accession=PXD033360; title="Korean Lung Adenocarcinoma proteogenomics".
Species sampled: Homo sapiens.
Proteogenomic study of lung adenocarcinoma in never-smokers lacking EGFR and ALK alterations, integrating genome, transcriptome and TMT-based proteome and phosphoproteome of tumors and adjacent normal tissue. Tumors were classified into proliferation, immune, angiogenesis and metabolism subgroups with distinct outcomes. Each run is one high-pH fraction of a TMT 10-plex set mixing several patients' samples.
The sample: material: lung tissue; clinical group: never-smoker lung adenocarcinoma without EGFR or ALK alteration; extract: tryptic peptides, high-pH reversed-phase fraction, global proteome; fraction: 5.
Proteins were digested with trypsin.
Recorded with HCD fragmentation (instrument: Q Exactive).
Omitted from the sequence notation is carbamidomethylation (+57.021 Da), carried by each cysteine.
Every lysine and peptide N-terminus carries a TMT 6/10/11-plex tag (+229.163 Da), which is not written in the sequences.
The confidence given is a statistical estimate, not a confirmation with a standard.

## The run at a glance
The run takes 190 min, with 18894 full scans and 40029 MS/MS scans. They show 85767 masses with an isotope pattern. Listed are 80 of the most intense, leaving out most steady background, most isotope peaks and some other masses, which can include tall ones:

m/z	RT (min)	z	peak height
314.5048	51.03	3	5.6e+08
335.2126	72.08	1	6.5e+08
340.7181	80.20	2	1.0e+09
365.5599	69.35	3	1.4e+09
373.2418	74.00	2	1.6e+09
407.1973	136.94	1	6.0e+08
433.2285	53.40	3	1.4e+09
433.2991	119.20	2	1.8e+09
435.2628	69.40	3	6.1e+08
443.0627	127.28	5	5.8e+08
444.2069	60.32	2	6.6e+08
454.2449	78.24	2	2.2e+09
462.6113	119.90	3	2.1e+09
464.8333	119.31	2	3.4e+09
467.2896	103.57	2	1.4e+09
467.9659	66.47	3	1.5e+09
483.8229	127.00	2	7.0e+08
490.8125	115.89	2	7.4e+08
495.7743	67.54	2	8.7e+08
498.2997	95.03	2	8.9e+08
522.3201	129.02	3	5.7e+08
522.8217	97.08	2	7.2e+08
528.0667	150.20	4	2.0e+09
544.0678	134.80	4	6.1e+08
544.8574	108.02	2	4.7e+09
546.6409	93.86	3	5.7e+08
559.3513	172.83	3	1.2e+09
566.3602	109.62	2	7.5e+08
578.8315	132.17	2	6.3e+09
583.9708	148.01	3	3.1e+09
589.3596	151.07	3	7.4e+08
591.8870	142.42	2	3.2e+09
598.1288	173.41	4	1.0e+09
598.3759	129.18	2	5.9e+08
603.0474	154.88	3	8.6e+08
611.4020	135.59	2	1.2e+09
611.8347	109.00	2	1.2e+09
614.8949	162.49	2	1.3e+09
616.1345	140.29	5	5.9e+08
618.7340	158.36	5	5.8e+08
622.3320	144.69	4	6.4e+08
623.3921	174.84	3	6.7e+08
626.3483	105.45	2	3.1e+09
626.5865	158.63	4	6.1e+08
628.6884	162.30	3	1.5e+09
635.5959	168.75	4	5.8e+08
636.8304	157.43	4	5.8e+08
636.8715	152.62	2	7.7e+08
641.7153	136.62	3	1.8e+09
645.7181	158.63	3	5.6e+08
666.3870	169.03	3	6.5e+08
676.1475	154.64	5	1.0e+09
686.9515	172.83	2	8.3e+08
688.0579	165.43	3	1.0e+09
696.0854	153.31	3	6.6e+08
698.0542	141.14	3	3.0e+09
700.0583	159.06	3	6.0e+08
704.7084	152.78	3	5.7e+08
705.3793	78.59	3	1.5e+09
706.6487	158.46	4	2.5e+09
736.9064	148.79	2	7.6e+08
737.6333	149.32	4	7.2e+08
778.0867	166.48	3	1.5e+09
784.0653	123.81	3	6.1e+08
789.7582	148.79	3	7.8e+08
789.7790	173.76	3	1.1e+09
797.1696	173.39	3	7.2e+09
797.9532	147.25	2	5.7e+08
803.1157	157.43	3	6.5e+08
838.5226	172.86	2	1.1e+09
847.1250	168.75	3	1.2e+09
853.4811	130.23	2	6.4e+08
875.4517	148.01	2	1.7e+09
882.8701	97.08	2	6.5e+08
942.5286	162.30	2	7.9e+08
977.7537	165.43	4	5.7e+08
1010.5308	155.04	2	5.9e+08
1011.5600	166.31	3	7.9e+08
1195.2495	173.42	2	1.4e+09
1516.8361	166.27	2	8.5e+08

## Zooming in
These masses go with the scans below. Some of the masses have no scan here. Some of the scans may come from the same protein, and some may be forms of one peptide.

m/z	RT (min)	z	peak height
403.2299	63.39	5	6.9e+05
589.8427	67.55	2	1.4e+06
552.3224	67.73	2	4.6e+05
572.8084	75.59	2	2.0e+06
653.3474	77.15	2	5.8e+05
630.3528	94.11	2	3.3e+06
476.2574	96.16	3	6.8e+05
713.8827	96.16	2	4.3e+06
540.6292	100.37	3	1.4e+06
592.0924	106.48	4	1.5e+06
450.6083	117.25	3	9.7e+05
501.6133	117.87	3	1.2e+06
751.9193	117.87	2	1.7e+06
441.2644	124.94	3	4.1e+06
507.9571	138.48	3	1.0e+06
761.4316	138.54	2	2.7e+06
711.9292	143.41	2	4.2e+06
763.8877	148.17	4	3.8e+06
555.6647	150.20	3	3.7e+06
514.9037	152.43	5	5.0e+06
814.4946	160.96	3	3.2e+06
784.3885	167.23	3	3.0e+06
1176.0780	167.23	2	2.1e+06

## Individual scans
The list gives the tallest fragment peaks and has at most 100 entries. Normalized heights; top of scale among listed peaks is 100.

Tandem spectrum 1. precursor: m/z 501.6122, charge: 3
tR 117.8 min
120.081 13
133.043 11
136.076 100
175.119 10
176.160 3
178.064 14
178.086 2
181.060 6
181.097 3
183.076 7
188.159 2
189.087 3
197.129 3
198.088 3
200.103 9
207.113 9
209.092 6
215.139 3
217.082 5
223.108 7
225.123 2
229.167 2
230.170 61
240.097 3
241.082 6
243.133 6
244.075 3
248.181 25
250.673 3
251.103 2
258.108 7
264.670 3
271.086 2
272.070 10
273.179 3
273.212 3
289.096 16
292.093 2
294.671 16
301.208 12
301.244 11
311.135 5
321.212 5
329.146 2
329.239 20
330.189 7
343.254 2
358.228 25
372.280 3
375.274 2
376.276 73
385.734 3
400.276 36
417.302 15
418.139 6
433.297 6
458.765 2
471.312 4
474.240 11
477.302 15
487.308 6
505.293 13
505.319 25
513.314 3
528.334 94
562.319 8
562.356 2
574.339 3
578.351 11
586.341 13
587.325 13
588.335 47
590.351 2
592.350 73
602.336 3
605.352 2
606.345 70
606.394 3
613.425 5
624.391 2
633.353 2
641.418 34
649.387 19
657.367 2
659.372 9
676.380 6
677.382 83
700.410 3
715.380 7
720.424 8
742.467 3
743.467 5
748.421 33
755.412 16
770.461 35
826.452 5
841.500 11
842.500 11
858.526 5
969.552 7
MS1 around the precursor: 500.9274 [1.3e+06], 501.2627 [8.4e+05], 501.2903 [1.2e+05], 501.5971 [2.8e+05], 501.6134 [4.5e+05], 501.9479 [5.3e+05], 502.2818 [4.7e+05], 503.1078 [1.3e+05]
Ions assigned:
y1 +K 376.276
y2 +E 505.319
y3 +S 592.350
y4 +Y 755.412
y5 +A 826.452
b1 +A 301.208
b2 +G 358.228
b3 +F 505.293
b4 +T 606.345
b5 +A 677.382
b6 +A 748.421
y2-H2O 487.308
y3-H2O 574.339
b4-H2O 588.335
b5-H2O 659.372
a1 273.212
a3 477.302
a4 578.351
a5 649.387
a6 720.424
int SE-CO 189.087
int SE 217.082
int YS-CO 223.108
int YS 251.103
imm(F) 120.081
imm(Y) 136.076
tag ion 230.170
ID: AGFTAAYSEK - 99%

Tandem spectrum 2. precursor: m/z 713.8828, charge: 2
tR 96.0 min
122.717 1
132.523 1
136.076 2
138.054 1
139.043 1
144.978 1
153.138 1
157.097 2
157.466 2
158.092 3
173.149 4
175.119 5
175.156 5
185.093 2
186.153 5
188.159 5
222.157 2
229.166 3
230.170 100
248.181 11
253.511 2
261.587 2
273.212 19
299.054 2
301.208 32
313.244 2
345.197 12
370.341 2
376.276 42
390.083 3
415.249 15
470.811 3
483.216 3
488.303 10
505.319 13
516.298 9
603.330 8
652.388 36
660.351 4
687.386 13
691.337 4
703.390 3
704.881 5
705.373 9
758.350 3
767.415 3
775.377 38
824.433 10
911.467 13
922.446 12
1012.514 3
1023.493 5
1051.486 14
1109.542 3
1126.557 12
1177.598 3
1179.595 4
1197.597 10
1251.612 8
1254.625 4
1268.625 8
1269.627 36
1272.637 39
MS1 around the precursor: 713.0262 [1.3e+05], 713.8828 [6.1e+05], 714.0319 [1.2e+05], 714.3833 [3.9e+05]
Ions assigned:
y1 +K 376.276
y2 +E 505.319
y3 +F 652.388
y4 +D 767.415
y5 +G 824.433
y6 +S 911.467
y7 +T 1012.514
y8 +N 1126.557
b1 +A 301.208
b2 +N 415.249
b3 +T 516.298
b4 +S 603.330
b5 +G 660.351
b6 +D 775.377
b7 +F 922.446
b8 +E 1051.486
b6-NH3 758.350
a1 273.212
a3 488.303
a8 1023.493
prec-H2O++ 704.881
prec-NH3++ 705.373
tag ion 230.170
ID: ANTSGDFEK - 99%

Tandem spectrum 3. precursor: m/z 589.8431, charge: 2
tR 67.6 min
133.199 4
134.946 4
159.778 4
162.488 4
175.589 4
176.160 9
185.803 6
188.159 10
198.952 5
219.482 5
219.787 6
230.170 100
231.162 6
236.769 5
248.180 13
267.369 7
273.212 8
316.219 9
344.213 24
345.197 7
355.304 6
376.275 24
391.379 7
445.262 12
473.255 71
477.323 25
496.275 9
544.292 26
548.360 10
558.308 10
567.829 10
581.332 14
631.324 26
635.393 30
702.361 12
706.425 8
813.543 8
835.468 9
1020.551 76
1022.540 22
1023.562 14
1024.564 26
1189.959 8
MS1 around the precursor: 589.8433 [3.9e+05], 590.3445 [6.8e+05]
Ions assigned:
y1 +K 376.275
y2 +T 477.323
y3 +A 548.360
y4 +S 635.393
y5 +A 706.425
y6 +E 835.468
b1 +N 344.213
b2 +E 473.255
b3 +A 544.292
b4 +S 631.324
b5 +A 702.361
a1 316.219
a2 445.262
prec-NH3++ 581.332
tag ion 230.170
ID: NEASATK - 99%

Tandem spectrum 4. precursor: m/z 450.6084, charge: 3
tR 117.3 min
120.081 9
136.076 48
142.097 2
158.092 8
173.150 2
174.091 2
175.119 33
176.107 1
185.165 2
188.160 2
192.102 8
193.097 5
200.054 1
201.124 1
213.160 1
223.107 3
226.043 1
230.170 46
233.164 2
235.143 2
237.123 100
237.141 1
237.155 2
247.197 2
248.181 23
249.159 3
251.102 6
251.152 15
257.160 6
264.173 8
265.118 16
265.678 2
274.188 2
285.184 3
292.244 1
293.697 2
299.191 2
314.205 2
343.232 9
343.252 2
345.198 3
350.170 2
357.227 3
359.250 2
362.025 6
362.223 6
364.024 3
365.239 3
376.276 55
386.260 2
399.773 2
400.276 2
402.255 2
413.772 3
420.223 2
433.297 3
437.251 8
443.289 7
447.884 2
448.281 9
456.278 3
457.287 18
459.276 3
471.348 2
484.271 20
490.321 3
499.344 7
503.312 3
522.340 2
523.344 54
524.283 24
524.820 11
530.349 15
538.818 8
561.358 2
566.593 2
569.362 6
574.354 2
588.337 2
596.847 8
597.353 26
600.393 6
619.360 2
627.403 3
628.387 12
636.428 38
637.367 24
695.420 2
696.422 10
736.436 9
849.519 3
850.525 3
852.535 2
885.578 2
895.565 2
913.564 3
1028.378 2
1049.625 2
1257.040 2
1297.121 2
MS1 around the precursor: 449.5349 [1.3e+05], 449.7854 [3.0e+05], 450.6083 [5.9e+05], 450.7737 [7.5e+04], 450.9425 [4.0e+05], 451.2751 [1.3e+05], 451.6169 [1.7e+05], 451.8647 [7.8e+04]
Ions assigned:
y1 +R 175.119
y2 +V 274.188
y3 +Y 437.251
y4 +S 524.283
y5 +L 637.367
y6 +V 736.436
y7 +L 849.519
y8++ +R 503.312
b1 +D 345.198
b2++ +R 251.152
b4++ +LV 357.227
b5++ +L 413.772
b6 +S 913.564
b6++ 457.287
b7++ +Y 538.818
y1-NH3 158.092
y2-NH3 257.160
y3-NH3 420.223
y5-H2O 619.360
b2-NH3 484.271
b3-NH3 597.353
b4-NH3 696.422
b6-H2O++ 448.281
int SYV 350.170
imm(Y) 136.076
tag ion 230.170
y7 isotope 850.525
ID: DRLVLSYVR - 99%

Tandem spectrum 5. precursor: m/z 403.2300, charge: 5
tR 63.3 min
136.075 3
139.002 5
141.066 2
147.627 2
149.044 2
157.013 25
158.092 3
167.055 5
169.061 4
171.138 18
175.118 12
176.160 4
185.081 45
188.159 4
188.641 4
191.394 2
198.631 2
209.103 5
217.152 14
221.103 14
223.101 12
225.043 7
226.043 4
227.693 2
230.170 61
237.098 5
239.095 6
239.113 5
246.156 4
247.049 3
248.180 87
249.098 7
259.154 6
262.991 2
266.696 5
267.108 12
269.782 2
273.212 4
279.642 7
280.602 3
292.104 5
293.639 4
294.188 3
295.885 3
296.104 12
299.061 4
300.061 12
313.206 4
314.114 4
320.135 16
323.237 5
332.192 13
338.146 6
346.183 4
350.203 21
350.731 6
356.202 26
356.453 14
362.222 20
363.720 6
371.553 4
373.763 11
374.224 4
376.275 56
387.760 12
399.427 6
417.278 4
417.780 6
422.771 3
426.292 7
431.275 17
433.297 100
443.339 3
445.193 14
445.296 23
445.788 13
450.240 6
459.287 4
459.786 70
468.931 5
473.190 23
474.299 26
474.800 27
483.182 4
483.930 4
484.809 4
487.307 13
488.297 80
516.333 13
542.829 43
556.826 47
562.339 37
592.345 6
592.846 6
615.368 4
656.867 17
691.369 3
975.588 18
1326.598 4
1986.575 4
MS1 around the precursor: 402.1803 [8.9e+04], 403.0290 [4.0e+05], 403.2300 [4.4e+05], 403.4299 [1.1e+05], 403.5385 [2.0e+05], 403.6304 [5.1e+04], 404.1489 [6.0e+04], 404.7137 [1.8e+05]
Ions assigned: none
ID: unknown

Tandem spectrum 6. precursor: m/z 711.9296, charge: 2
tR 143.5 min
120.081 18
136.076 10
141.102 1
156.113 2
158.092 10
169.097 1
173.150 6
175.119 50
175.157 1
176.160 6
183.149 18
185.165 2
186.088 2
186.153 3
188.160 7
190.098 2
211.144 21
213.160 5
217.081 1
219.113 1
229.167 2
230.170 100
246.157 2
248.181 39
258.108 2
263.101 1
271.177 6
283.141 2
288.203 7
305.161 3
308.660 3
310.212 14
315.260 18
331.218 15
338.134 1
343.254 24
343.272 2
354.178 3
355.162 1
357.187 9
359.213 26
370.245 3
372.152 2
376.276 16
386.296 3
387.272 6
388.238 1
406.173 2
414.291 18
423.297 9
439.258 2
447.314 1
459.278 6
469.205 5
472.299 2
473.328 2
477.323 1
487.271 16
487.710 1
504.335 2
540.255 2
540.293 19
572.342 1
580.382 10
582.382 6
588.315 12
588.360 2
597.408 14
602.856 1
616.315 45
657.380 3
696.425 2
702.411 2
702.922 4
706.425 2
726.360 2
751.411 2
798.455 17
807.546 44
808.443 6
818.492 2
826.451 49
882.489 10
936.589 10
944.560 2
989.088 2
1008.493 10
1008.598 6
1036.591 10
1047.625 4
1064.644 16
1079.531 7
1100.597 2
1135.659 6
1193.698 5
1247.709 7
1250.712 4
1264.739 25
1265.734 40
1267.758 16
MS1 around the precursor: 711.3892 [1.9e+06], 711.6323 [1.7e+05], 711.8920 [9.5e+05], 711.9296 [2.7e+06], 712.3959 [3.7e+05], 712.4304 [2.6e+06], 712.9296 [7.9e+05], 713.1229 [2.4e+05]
Ions assigned:
y1 +R 175.119
y2 +L 288.203
y3 +V 387.272
y5 +PI 597.408
y7 +PI 807.546
y8 +E 936.589
y9 +Q 1064.644
b1 +E 359.213
b2 +Q 487.271
b3 +E 616.315
b5 +PI 826.451
b7 +PI 1036.591
b8 +V 1135.659
y1-NH3 158.092
y2-NH3 271.177
y3-NH3 370.245
y5-NH3 580.382
y9-NH3 1047.625
b5-H2O 808.443
a1 331.218
a2 459.278
a3 588.315
a5 798.455
a7 1008.598
prec-H2O++ 702.922
int PIV 310.212
int QEP 355.162
int IPIV 423.297
tag ion 230.170
ID: EQEPIPIVLR - 99%

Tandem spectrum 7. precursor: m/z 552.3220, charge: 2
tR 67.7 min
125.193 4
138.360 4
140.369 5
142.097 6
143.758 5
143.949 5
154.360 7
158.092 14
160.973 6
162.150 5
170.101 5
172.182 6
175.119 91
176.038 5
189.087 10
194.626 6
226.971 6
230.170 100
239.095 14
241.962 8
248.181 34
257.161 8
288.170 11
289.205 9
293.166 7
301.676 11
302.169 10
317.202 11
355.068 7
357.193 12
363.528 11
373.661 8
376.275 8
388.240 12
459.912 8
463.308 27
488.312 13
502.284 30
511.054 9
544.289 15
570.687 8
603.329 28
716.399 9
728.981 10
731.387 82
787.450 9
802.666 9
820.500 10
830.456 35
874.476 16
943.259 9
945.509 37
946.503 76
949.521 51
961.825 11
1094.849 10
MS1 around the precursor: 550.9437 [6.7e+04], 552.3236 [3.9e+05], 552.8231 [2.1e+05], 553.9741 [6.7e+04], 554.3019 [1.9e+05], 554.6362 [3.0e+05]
Ions assigned:
y1 +R 175.119
y6 716.399
b1 +S 317.202
b2 +A 388.240
b3 +N 502.284
b4 +T 603.329
b5 +Q 731.387
b6 +V 830.456
y1-NH3 158.092
y2-NH3 257.161
a1 289.205
tag ion 230.170
ID: SANTQVVR - 99%

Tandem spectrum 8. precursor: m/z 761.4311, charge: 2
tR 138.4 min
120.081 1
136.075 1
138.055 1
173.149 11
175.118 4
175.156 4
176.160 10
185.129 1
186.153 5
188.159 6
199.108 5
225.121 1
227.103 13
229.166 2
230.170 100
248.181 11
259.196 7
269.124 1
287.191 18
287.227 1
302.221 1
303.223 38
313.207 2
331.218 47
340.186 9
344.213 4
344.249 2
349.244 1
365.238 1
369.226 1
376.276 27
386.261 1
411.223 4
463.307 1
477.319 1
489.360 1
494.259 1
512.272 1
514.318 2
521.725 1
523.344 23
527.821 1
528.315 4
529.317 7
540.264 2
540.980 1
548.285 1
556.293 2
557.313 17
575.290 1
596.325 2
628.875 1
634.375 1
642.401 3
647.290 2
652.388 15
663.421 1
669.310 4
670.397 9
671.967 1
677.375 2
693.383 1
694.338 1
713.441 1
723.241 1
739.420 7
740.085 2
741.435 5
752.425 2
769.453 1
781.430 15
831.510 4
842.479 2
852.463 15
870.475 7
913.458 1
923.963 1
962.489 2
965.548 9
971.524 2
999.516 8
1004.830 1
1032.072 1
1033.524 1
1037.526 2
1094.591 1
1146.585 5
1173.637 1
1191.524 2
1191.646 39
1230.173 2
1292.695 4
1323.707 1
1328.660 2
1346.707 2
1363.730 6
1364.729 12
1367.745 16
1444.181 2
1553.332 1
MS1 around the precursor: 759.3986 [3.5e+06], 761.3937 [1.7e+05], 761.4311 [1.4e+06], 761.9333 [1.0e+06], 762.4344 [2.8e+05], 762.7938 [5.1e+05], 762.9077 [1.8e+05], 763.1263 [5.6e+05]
Ions assigned:
y1 +K 376.276
y2 +F 523.344
y3 +E 652.388
y4 +E 781.430
y5 +A 852.463
y6 +L 965.548
y7 +E 1094.591
y8 +P 1191.646
y8++ 596.325
b1 +T 331.218
b3 +PE 557.313
b4 +L 670.397
b5 +A 741.435
b6 +E 870.475
b7 +E 999.516
b8 +F 1146.585
y3-H2O 634.375
y8-H2O 1173.637
a1 303.223
a3 529.317
a4 642.401
a5 713.441
a6 842.479
a7 971.524
prec-H2O++ 752.425
int LA 185.129
int PE-CO 199.108
int PE 227.103
int PEL 340.186
int PELA 411.223
int PELAE 540.264
int PELAEE 669.310
imm(F) 120.081
tag ion 230.170
ID: TPELAEEFK - 99%

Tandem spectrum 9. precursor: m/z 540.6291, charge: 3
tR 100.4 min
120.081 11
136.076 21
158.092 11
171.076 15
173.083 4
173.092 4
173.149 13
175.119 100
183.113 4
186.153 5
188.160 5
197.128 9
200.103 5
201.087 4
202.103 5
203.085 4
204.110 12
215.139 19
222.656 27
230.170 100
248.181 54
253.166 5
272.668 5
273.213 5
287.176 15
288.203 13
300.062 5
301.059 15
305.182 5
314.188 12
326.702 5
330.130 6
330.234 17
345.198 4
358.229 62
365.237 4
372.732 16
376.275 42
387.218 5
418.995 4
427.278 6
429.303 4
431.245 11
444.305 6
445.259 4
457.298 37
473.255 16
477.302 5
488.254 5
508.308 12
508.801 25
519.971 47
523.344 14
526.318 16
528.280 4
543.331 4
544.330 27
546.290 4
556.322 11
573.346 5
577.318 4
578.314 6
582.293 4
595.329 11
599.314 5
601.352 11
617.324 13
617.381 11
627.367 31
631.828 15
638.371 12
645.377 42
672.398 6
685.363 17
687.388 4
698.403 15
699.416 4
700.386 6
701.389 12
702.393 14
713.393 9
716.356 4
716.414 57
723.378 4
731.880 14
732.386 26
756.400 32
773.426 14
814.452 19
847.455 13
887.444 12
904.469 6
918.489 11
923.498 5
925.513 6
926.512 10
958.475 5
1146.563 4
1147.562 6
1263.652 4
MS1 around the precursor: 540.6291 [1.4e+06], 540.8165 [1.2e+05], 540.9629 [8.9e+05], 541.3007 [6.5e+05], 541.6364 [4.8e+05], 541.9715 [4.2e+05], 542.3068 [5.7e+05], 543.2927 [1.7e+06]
Ions assigned:
y1 +R 175.119
y3 +IR 444.305
y3++ 222.656
y4 +E 573.346
y4++ 287.176
y5 +E 702.393
y6 +A 773.426
y6++ 387.218
y7 +M 904.469
y8++ +A 488.254
y10++ +ST 582.293
y11++ +V 631.828
b1 +Q 358.229
b2 +V 457.298
b3 +S 544.330
b4 +T 645.377
b5 +A 716.414
b6 +M 847.455
b7 +A 918.489
b11++ 723.378
y1-NH3 158.092
y3-NH3 427.278
y4-NH3 556.322
y5-NH3 685.363
y6-NH3 756.400
y7-NH3 887.444
y8-NH3 958.475
y10-NH3 1146.563
b3-H2O 526.318
b4-H2O 627.367
b5-H2O 698.403
a1 330.234
a2 429.303
a4 617.381
int TA 173.092
int AE 201.087
int AM 203.085
int AEE 330.130
int EEIR 528.280
tag ion 230.170
ID: QVSTAMAEEIRR - 99%

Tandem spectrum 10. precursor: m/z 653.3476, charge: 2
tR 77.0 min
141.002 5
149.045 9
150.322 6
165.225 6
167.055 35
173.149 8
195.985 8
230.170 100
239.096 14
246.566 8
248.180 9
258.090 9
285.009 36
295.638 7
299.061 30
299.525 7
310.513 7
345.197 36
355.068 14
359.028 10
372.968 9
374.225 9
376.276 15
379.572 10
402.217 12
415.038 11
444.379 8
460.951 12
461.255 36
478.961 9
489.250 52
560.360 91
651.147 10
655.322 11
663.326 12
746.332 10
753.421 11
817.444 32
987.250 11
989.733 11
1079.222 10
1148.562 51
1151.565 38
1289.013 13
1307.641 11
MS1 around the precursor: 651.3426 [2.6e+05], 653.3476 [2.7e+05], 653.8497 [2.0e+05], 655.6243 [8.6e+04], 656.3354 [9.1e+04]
Ions assigned:
y1 +K 376.276
y3 +PS 560.360
y5 +PC 817.444
b1 +D 345.197
b2 +G 402.217
b3 +S 489.250
b5 +PC 746.332
a2 374.225
a3 461.255
tag ion 230.170
ID: DGSPCPSK - 90%

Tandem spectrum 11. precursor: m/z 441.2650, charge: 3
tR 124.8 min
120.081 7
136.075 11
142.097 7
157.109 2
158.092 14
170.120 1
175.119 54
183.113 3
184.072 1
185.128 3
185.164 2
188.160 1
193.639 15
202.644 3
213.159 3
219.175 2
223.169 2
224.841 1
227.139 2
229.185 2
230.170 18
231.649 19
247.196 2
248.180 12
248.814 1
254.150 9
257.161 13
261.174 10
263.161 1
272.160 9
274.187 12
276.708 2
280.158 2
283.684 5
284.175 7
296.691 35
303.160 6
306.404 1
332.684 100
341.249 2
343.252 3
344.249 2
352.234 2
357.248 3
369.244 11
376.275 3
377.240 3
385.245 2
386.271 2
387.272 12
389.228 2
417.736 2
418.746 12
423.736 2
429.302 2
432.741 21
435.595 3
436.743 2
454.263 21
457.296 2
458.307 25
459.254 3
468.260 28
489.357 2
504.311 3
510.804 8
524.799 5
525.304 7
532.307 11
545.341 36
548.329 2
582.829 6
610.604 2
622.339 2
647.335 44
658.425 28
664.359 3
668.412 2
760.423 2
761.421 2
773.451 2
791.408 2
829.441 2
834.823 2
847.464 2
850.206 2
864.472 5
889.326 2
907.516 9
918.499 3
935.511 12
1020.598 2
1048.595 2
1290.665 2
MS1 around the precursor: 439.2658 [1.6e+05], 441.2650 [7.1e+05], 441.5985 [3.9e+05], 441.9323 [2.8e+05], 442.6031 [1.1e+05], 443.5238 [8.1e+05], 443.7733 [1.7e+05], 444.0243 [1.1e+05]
Ions assigned:
y1 +R 175.119
y2 +V 274.187
y3 +L 387.272
y4 +A 458.307
y5 +S 545.341
y6 +L 658.425
y7 +D 773.451
b1 +R 386.271
b1++ 193.639
b3 +YD 664.359
b3++ 332.684
b4++ +L 389.228
b5 +S 864.472
b5++ 432.741
b6 +A 935.511
b6++ 468.260
b7 +L 1048.595
b7++ 524.799
y1-H2O 157.109
y1-NH3 158.092
y2-NH3 257.161
b2-NH3 532.307
b3-NH3 647.335
b4-NH3 760.423
b5-H2O++ 423.736
b6-H2O++ 459.254
a6 907.516
a7 1020.598
int AL 185.128
int LV-CO 185.164
int LV 213.159
int LSA-H2O 254.150
int LSA 272.160
int LSAL 385.245
imm(Y) 136.075
tag ion 230.170
b7++ isotope 525.304
ID: RYDLSALVR - 99%

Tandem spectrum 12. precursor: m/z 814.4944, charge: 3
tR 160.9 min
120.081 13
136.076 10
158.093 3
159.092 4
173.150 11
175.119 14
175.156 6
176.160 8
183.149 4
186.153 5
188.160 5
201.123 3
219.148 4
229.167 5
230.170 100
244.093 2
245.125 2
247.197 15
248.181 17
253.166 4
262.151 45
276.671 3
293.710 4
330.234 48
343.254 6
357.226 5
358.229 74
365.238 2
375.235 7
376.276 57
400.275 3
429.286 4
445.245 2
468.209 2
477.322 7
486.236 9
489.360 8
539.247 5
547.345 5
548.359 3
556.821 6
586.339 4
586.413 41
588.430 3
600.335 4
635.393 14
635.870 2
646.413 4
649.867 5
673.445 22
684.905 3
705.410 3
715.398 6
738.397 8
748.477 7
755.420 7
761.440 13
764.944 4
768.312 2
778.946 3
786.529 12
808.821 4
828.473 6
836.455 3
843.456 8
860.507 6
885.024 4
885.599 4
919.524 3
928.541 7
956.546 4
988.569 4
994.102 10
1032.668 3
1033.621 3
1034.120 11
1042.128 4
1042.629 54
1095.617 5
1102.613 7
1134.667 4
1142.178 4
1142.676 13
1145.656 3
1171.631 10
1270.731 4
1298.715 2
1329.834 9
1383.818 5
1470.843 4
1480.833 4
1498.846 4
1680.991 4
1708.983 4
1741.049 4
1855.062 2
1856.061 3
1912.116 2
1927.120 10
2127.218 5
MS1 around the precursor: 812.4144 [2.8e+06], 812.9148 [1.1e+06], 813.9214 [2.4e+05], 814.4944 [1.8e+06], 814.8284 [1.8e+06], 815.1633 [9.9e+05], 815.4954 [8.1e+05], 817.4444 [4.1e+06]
Ions assigned:
y1 +K 376.276
y2 +I 489.360
y3 +P 586.413
y3++ 293.710
y4 +S 673.445
y5 +L 786.529
y6 +V 885.599
y7 +F 1032.668
y10 +PSL 1329.834
y15++ 994.102
y16++ +P 1042.629
b1 +Q 358.229
b4 +PPY 715.398
b5 +Q 843.456
b6 +L 956.546
b7++ +R 556.821
b10++ +PSL 705.410
b11++ +F 778.946
b12++ +V 828.473
b13++ +L 885.024
b14 +S 1856.061
b14++ 928.541
y16-NH3++ 1034.120
b7-NH3 1095.617
b14-H2O++ 919.524
a1 330.234
prec-NH3+++ 808.821
int SL 201.123
int PSLF 445.245
int PPYQ 486.236
int PPYQLR 755.420
imm(F) 120.081
imm(Y) 136.076
tag ion 230.170
ID: QPPYQLRPSLFVLSPIK - 99%

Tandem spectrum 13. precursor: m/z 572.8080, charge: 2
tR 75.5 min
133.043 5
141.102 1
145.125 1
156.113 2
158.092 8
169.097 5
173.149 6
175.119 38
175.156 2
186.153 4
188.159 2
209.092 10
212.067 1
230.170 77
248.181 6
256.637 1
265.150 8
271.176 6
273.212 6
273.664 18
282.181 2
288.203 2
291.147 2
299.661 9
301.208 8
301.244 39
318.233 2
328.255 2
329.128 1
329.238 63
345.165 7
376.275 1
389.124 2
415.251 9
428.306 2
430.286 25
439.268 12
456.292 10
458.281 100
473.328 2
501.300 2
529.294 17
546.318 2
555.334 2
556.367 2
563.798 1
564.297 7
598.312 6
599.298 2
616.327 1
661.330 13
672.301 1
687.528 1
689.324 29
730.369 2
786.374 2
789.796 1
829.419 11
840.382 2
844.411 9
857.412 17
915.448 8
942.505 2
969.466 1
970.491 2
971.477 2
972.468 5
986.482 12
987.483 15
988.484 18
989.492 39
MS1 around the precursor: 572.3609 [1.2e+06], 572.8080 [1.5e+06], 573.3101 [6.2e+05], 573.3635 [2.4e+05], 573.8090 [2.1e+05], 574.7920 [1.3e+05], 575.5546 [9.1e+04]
Ions assigned:
y1 +R 175.119
y2 +L 288.203
y4 +PA 456.292
y5 +C 616.327
y6 +N 730.369
y7 +N 844.411
b1 +A 301.208
b2 +N 415.251
b3 +N 529.294
b4 +C 689.324
b5 +P 786.374
b6 +A 857.412
b7 +L 970.491
y1-NH3 158.092
y2-NH3 271.176
y4-NH3 439.268
y5-NH3 599.298
b4-NH3 672.301
b6-NH3 840.382
a1 273.212
a3 501.300
a4 661.330
a6 829.419
a7 942.505
prec-H2O++ 563.798
prec-NH3++ 564.297
int PAL 282.181
int CPA 329.128
int NNC 389.124
imm(C(cam)) 133.043
tag ion 230.170
ID: ANNCPALR - 99%

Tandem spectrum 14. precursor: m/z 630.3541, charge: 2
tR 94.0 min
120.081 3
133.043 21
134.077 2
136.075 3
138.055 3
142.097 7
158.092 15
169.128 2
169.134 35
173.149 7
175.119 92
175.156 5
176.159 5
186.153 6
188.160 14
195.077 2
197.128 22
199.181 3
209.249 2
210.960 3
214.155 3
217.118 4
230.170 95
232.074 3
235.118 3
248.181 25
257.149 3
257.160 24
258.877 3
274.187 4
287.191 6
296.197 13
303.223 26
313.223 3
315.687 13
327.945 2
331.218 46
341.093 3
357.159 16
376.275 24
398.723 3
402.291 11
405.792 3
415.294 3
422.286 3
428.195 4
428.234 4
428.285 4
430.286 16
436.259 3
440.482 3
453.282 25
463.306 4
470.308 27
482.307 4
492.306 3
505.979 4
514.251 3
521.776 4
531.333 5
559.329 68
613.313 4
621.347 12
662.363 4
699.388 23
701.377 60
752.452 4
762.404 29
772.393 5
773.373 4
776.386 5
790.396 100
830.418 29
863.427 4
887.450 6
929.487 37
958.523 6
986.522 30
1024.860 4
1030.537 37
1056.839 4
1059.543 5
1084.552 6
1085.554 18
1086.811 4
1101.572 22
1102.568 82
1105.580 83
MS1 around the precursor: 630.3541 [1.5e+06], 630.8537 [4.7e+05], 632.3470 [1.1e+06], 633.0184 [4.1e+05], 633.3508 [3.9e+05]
Ions assigned:
y1 +R 175.119
y2 +V 274.187
y4 +PV 470.308
y6 +AC 701.377
y7 +E 830.418
y8 +V 929.487
b1 +T 331.218
b2 +V 430.286
b3 +E 559.329
b5 +AC 790.396
b6 +P 887.450
b7 +V 986.522
y1-NH3 158.092
y2-NH3 257.160
y4-NH3 453.282
y5-NH3 613.313
b5-H2O 772.393
a1 303.223
a2 402.291
a3 531.333
a5 762.404
a7 958.523
prec-H2O++ 621.347
int PV-CO 169.134
int PV 197.128
int AC 232.074
int PVV 296.197
int CPV 357.159
int ACPV 428.195
imm(C(cam)) 133.043
tag ion 230.170
ID: TVEACPVVR - 99%

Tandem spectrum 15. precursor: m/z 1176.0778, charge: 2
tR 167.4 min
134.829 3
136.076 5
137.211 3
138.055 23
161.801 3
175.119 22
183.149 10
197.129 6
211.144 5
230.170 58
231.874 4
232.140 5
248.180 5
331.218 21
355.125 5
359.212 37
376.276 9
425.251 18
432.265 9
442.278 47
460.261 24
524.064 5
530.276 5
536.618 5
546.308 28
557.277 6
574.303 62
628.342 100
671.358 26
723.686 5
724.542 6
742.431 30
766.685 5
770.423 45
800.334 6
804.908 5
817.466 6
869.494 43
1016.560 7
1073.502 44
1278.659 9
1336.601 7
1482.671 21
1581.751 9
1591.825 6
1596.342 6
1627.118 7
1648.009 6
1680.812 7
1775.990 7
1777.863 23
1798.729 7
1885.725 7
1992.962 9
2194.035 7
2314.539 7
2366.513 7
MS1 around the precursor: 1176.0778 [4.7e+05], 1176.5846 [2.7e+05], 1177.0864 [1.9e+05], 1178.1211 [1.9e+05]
Ions assigned:
y1 +R 175.119
y2 +G 232.140
y4 +PL 442.278
y6 +GE 628.342
y10 1073.502
y13 +FFD 1482.671
y14 +V 1581.751
y15 +V 1680.812
y16 +P 1777.863
y18 +TN 1992.962
b1 +E 359.212
b2 +T 460.261
b3 +N 574.303
b4 +P 671.358
b5 +V 770.423
b6 +V 869.494
b7 +F 1016.560
b9 +FD 1278.659
y4-NH3 425.251
b3-NH3 557.277
a1 331.218
a2 432.265
a3 546.308
a5 742.431
int PL-CO 183.149
int PV 197.129
int PL 211.144
tag ion 230.170
ID: ETNPVVFFDVCADGEPLGR - 99%

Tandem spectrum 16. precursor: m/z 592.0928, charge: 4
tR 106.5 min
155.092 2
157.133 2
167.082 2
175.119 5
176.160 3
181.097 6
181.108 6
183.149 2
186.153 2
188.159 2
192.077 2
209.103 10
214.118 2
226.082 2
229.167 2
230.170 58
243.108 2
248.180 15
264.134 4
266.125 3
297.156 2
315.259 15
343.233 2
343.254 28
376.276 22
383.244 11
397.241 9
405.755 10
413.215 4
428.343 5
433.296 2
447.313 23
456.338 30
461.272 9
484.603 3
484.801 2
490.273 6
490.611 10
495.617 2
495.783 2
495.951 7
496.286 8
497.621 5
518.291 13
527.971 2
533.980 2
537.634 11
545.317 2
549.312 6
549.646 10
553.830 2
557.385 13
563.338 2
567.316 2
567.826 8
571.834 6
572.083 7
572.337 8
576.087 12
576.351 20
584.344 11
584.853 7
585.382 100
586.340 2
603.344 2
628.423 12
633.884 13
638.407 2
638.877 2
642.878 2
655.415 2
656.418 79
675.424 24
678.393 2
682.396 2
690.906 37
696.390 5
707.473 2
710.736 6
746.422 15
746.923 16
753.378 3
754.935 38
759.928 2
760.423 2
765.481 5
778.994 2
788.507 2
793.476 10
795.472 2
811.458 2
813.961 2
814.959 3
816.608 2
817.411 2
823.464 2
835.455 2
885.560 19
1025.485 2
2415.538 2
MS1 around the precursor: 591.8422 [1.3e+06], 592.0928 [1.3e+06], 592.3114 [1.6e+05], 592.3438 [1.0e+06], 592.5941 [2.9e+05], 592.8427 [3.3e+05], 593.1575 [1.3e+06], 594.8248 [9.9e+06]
Ions assigned:
y1 +K 376.276
y2 +A 447.313
y3 +E 576.351
y4 +V 675.424
y5 +L 788.507
y6 +P 885.560
b1 +I 343.254
b2 +L 456.338
b3 +E 585.382
b4 +A 656.418
b5 +H 793.476
b5++ 397.241
b6++ +Q 461.272
b7++ +N 518.291
b8++ +V 567.826
b9++ +A 603.344
b4-H2O 638.407
a1 315.259
a2 428.343
a3 557.385
a4 628.423
a5 765.481
prec-CH4SO++++ 576.087
int AH-CO 181.108
int AH 209.103
int NV 214.118
int QN 243.108
int HQ 266.125
int QNVA 413.215
tag ion 230.170
ID: ILEAHQNVAQM(ox)PLVEAK - 90%

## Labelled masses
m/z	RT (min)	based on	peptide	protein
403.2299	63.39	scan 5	not assigned	-
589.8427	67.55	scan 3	NEASATK	RANBP2
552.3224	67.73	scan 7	SANTQVVR	ARHGAP1
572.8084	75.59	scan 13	ANNCPALR	RPL30
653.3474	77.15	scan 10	DGSPCPSK	IGF2R
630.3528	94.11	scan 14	TVEACPVVR	IGF2R
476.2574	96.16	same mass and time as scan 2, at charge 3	ANTSGDFEK	RANBP2 (or a close relative)
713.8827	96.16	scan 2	ANTSGDFEK	RANBP2 (or a close relative)
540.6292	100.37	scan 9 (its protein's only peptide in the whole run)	QVSTAMAEEIRR	MFN2 (rests on one peptide)
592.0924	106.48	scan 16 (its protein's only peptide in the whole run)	ILEAHQNVAQM(ox)PLVEAK	FERMT1 (rests on one peptide)
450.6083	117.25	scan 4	DRLVLSYVR	IGF2R
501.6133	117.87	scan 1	AGFTAAYSEK	IGF2R
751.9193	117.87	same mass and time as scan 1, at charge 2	AGFTAAYSEK	IGF2R
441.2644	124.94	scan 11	RYDLSALVR	IGF2R
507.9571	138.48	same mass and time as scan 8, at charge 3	TPELAEEFK	RANBP2 (or a close relative)
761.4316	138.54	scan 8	TPELAEEFK	RANBP2 (or a close relative)
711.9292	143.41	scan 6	EQEPIPIVLR	ARHGAP1
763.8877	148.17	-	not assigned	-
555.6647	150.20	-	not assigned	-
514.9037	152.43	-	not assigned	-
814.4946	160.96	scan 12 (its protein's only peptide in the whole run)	QPPYQLRPSLFVLSPIK	SYNPO (rests on one peptide)
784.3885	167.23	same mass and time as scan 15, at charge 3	ETNPVVFFDVCADGEPLGR	RANBP2
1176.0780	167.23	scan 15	ETNPVVFFDVCADGEPLGR	RANBP2

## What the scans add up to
- Scans 1, 4, 10, 11 and 14: 5 peptides of Cation-independent mannose-6-phosphate receptor (IGF2R, P11717). These scans cover residues 258-266, 483-491, 1213-1221, 1536-1545 and 1594-1601 of its 2491 residues.
- Scans 2, 3, 8 and 15: 4 peptides of E3 SUMO-protein ligase RanBP2 (RANBP2, P49792). These scans cover residues 1619-1625, 1990-1998, 2128-2136 and 3061-3079 of its 3224 residues. 2 of the peptides could also come from a close relative.
- Scans 6 and 7: 2 peptides of Rho GTPase-activating protein 1 (ARHGAP1, Q07960). These scans cover residues 255-264 and 284-291 of its 439 residues.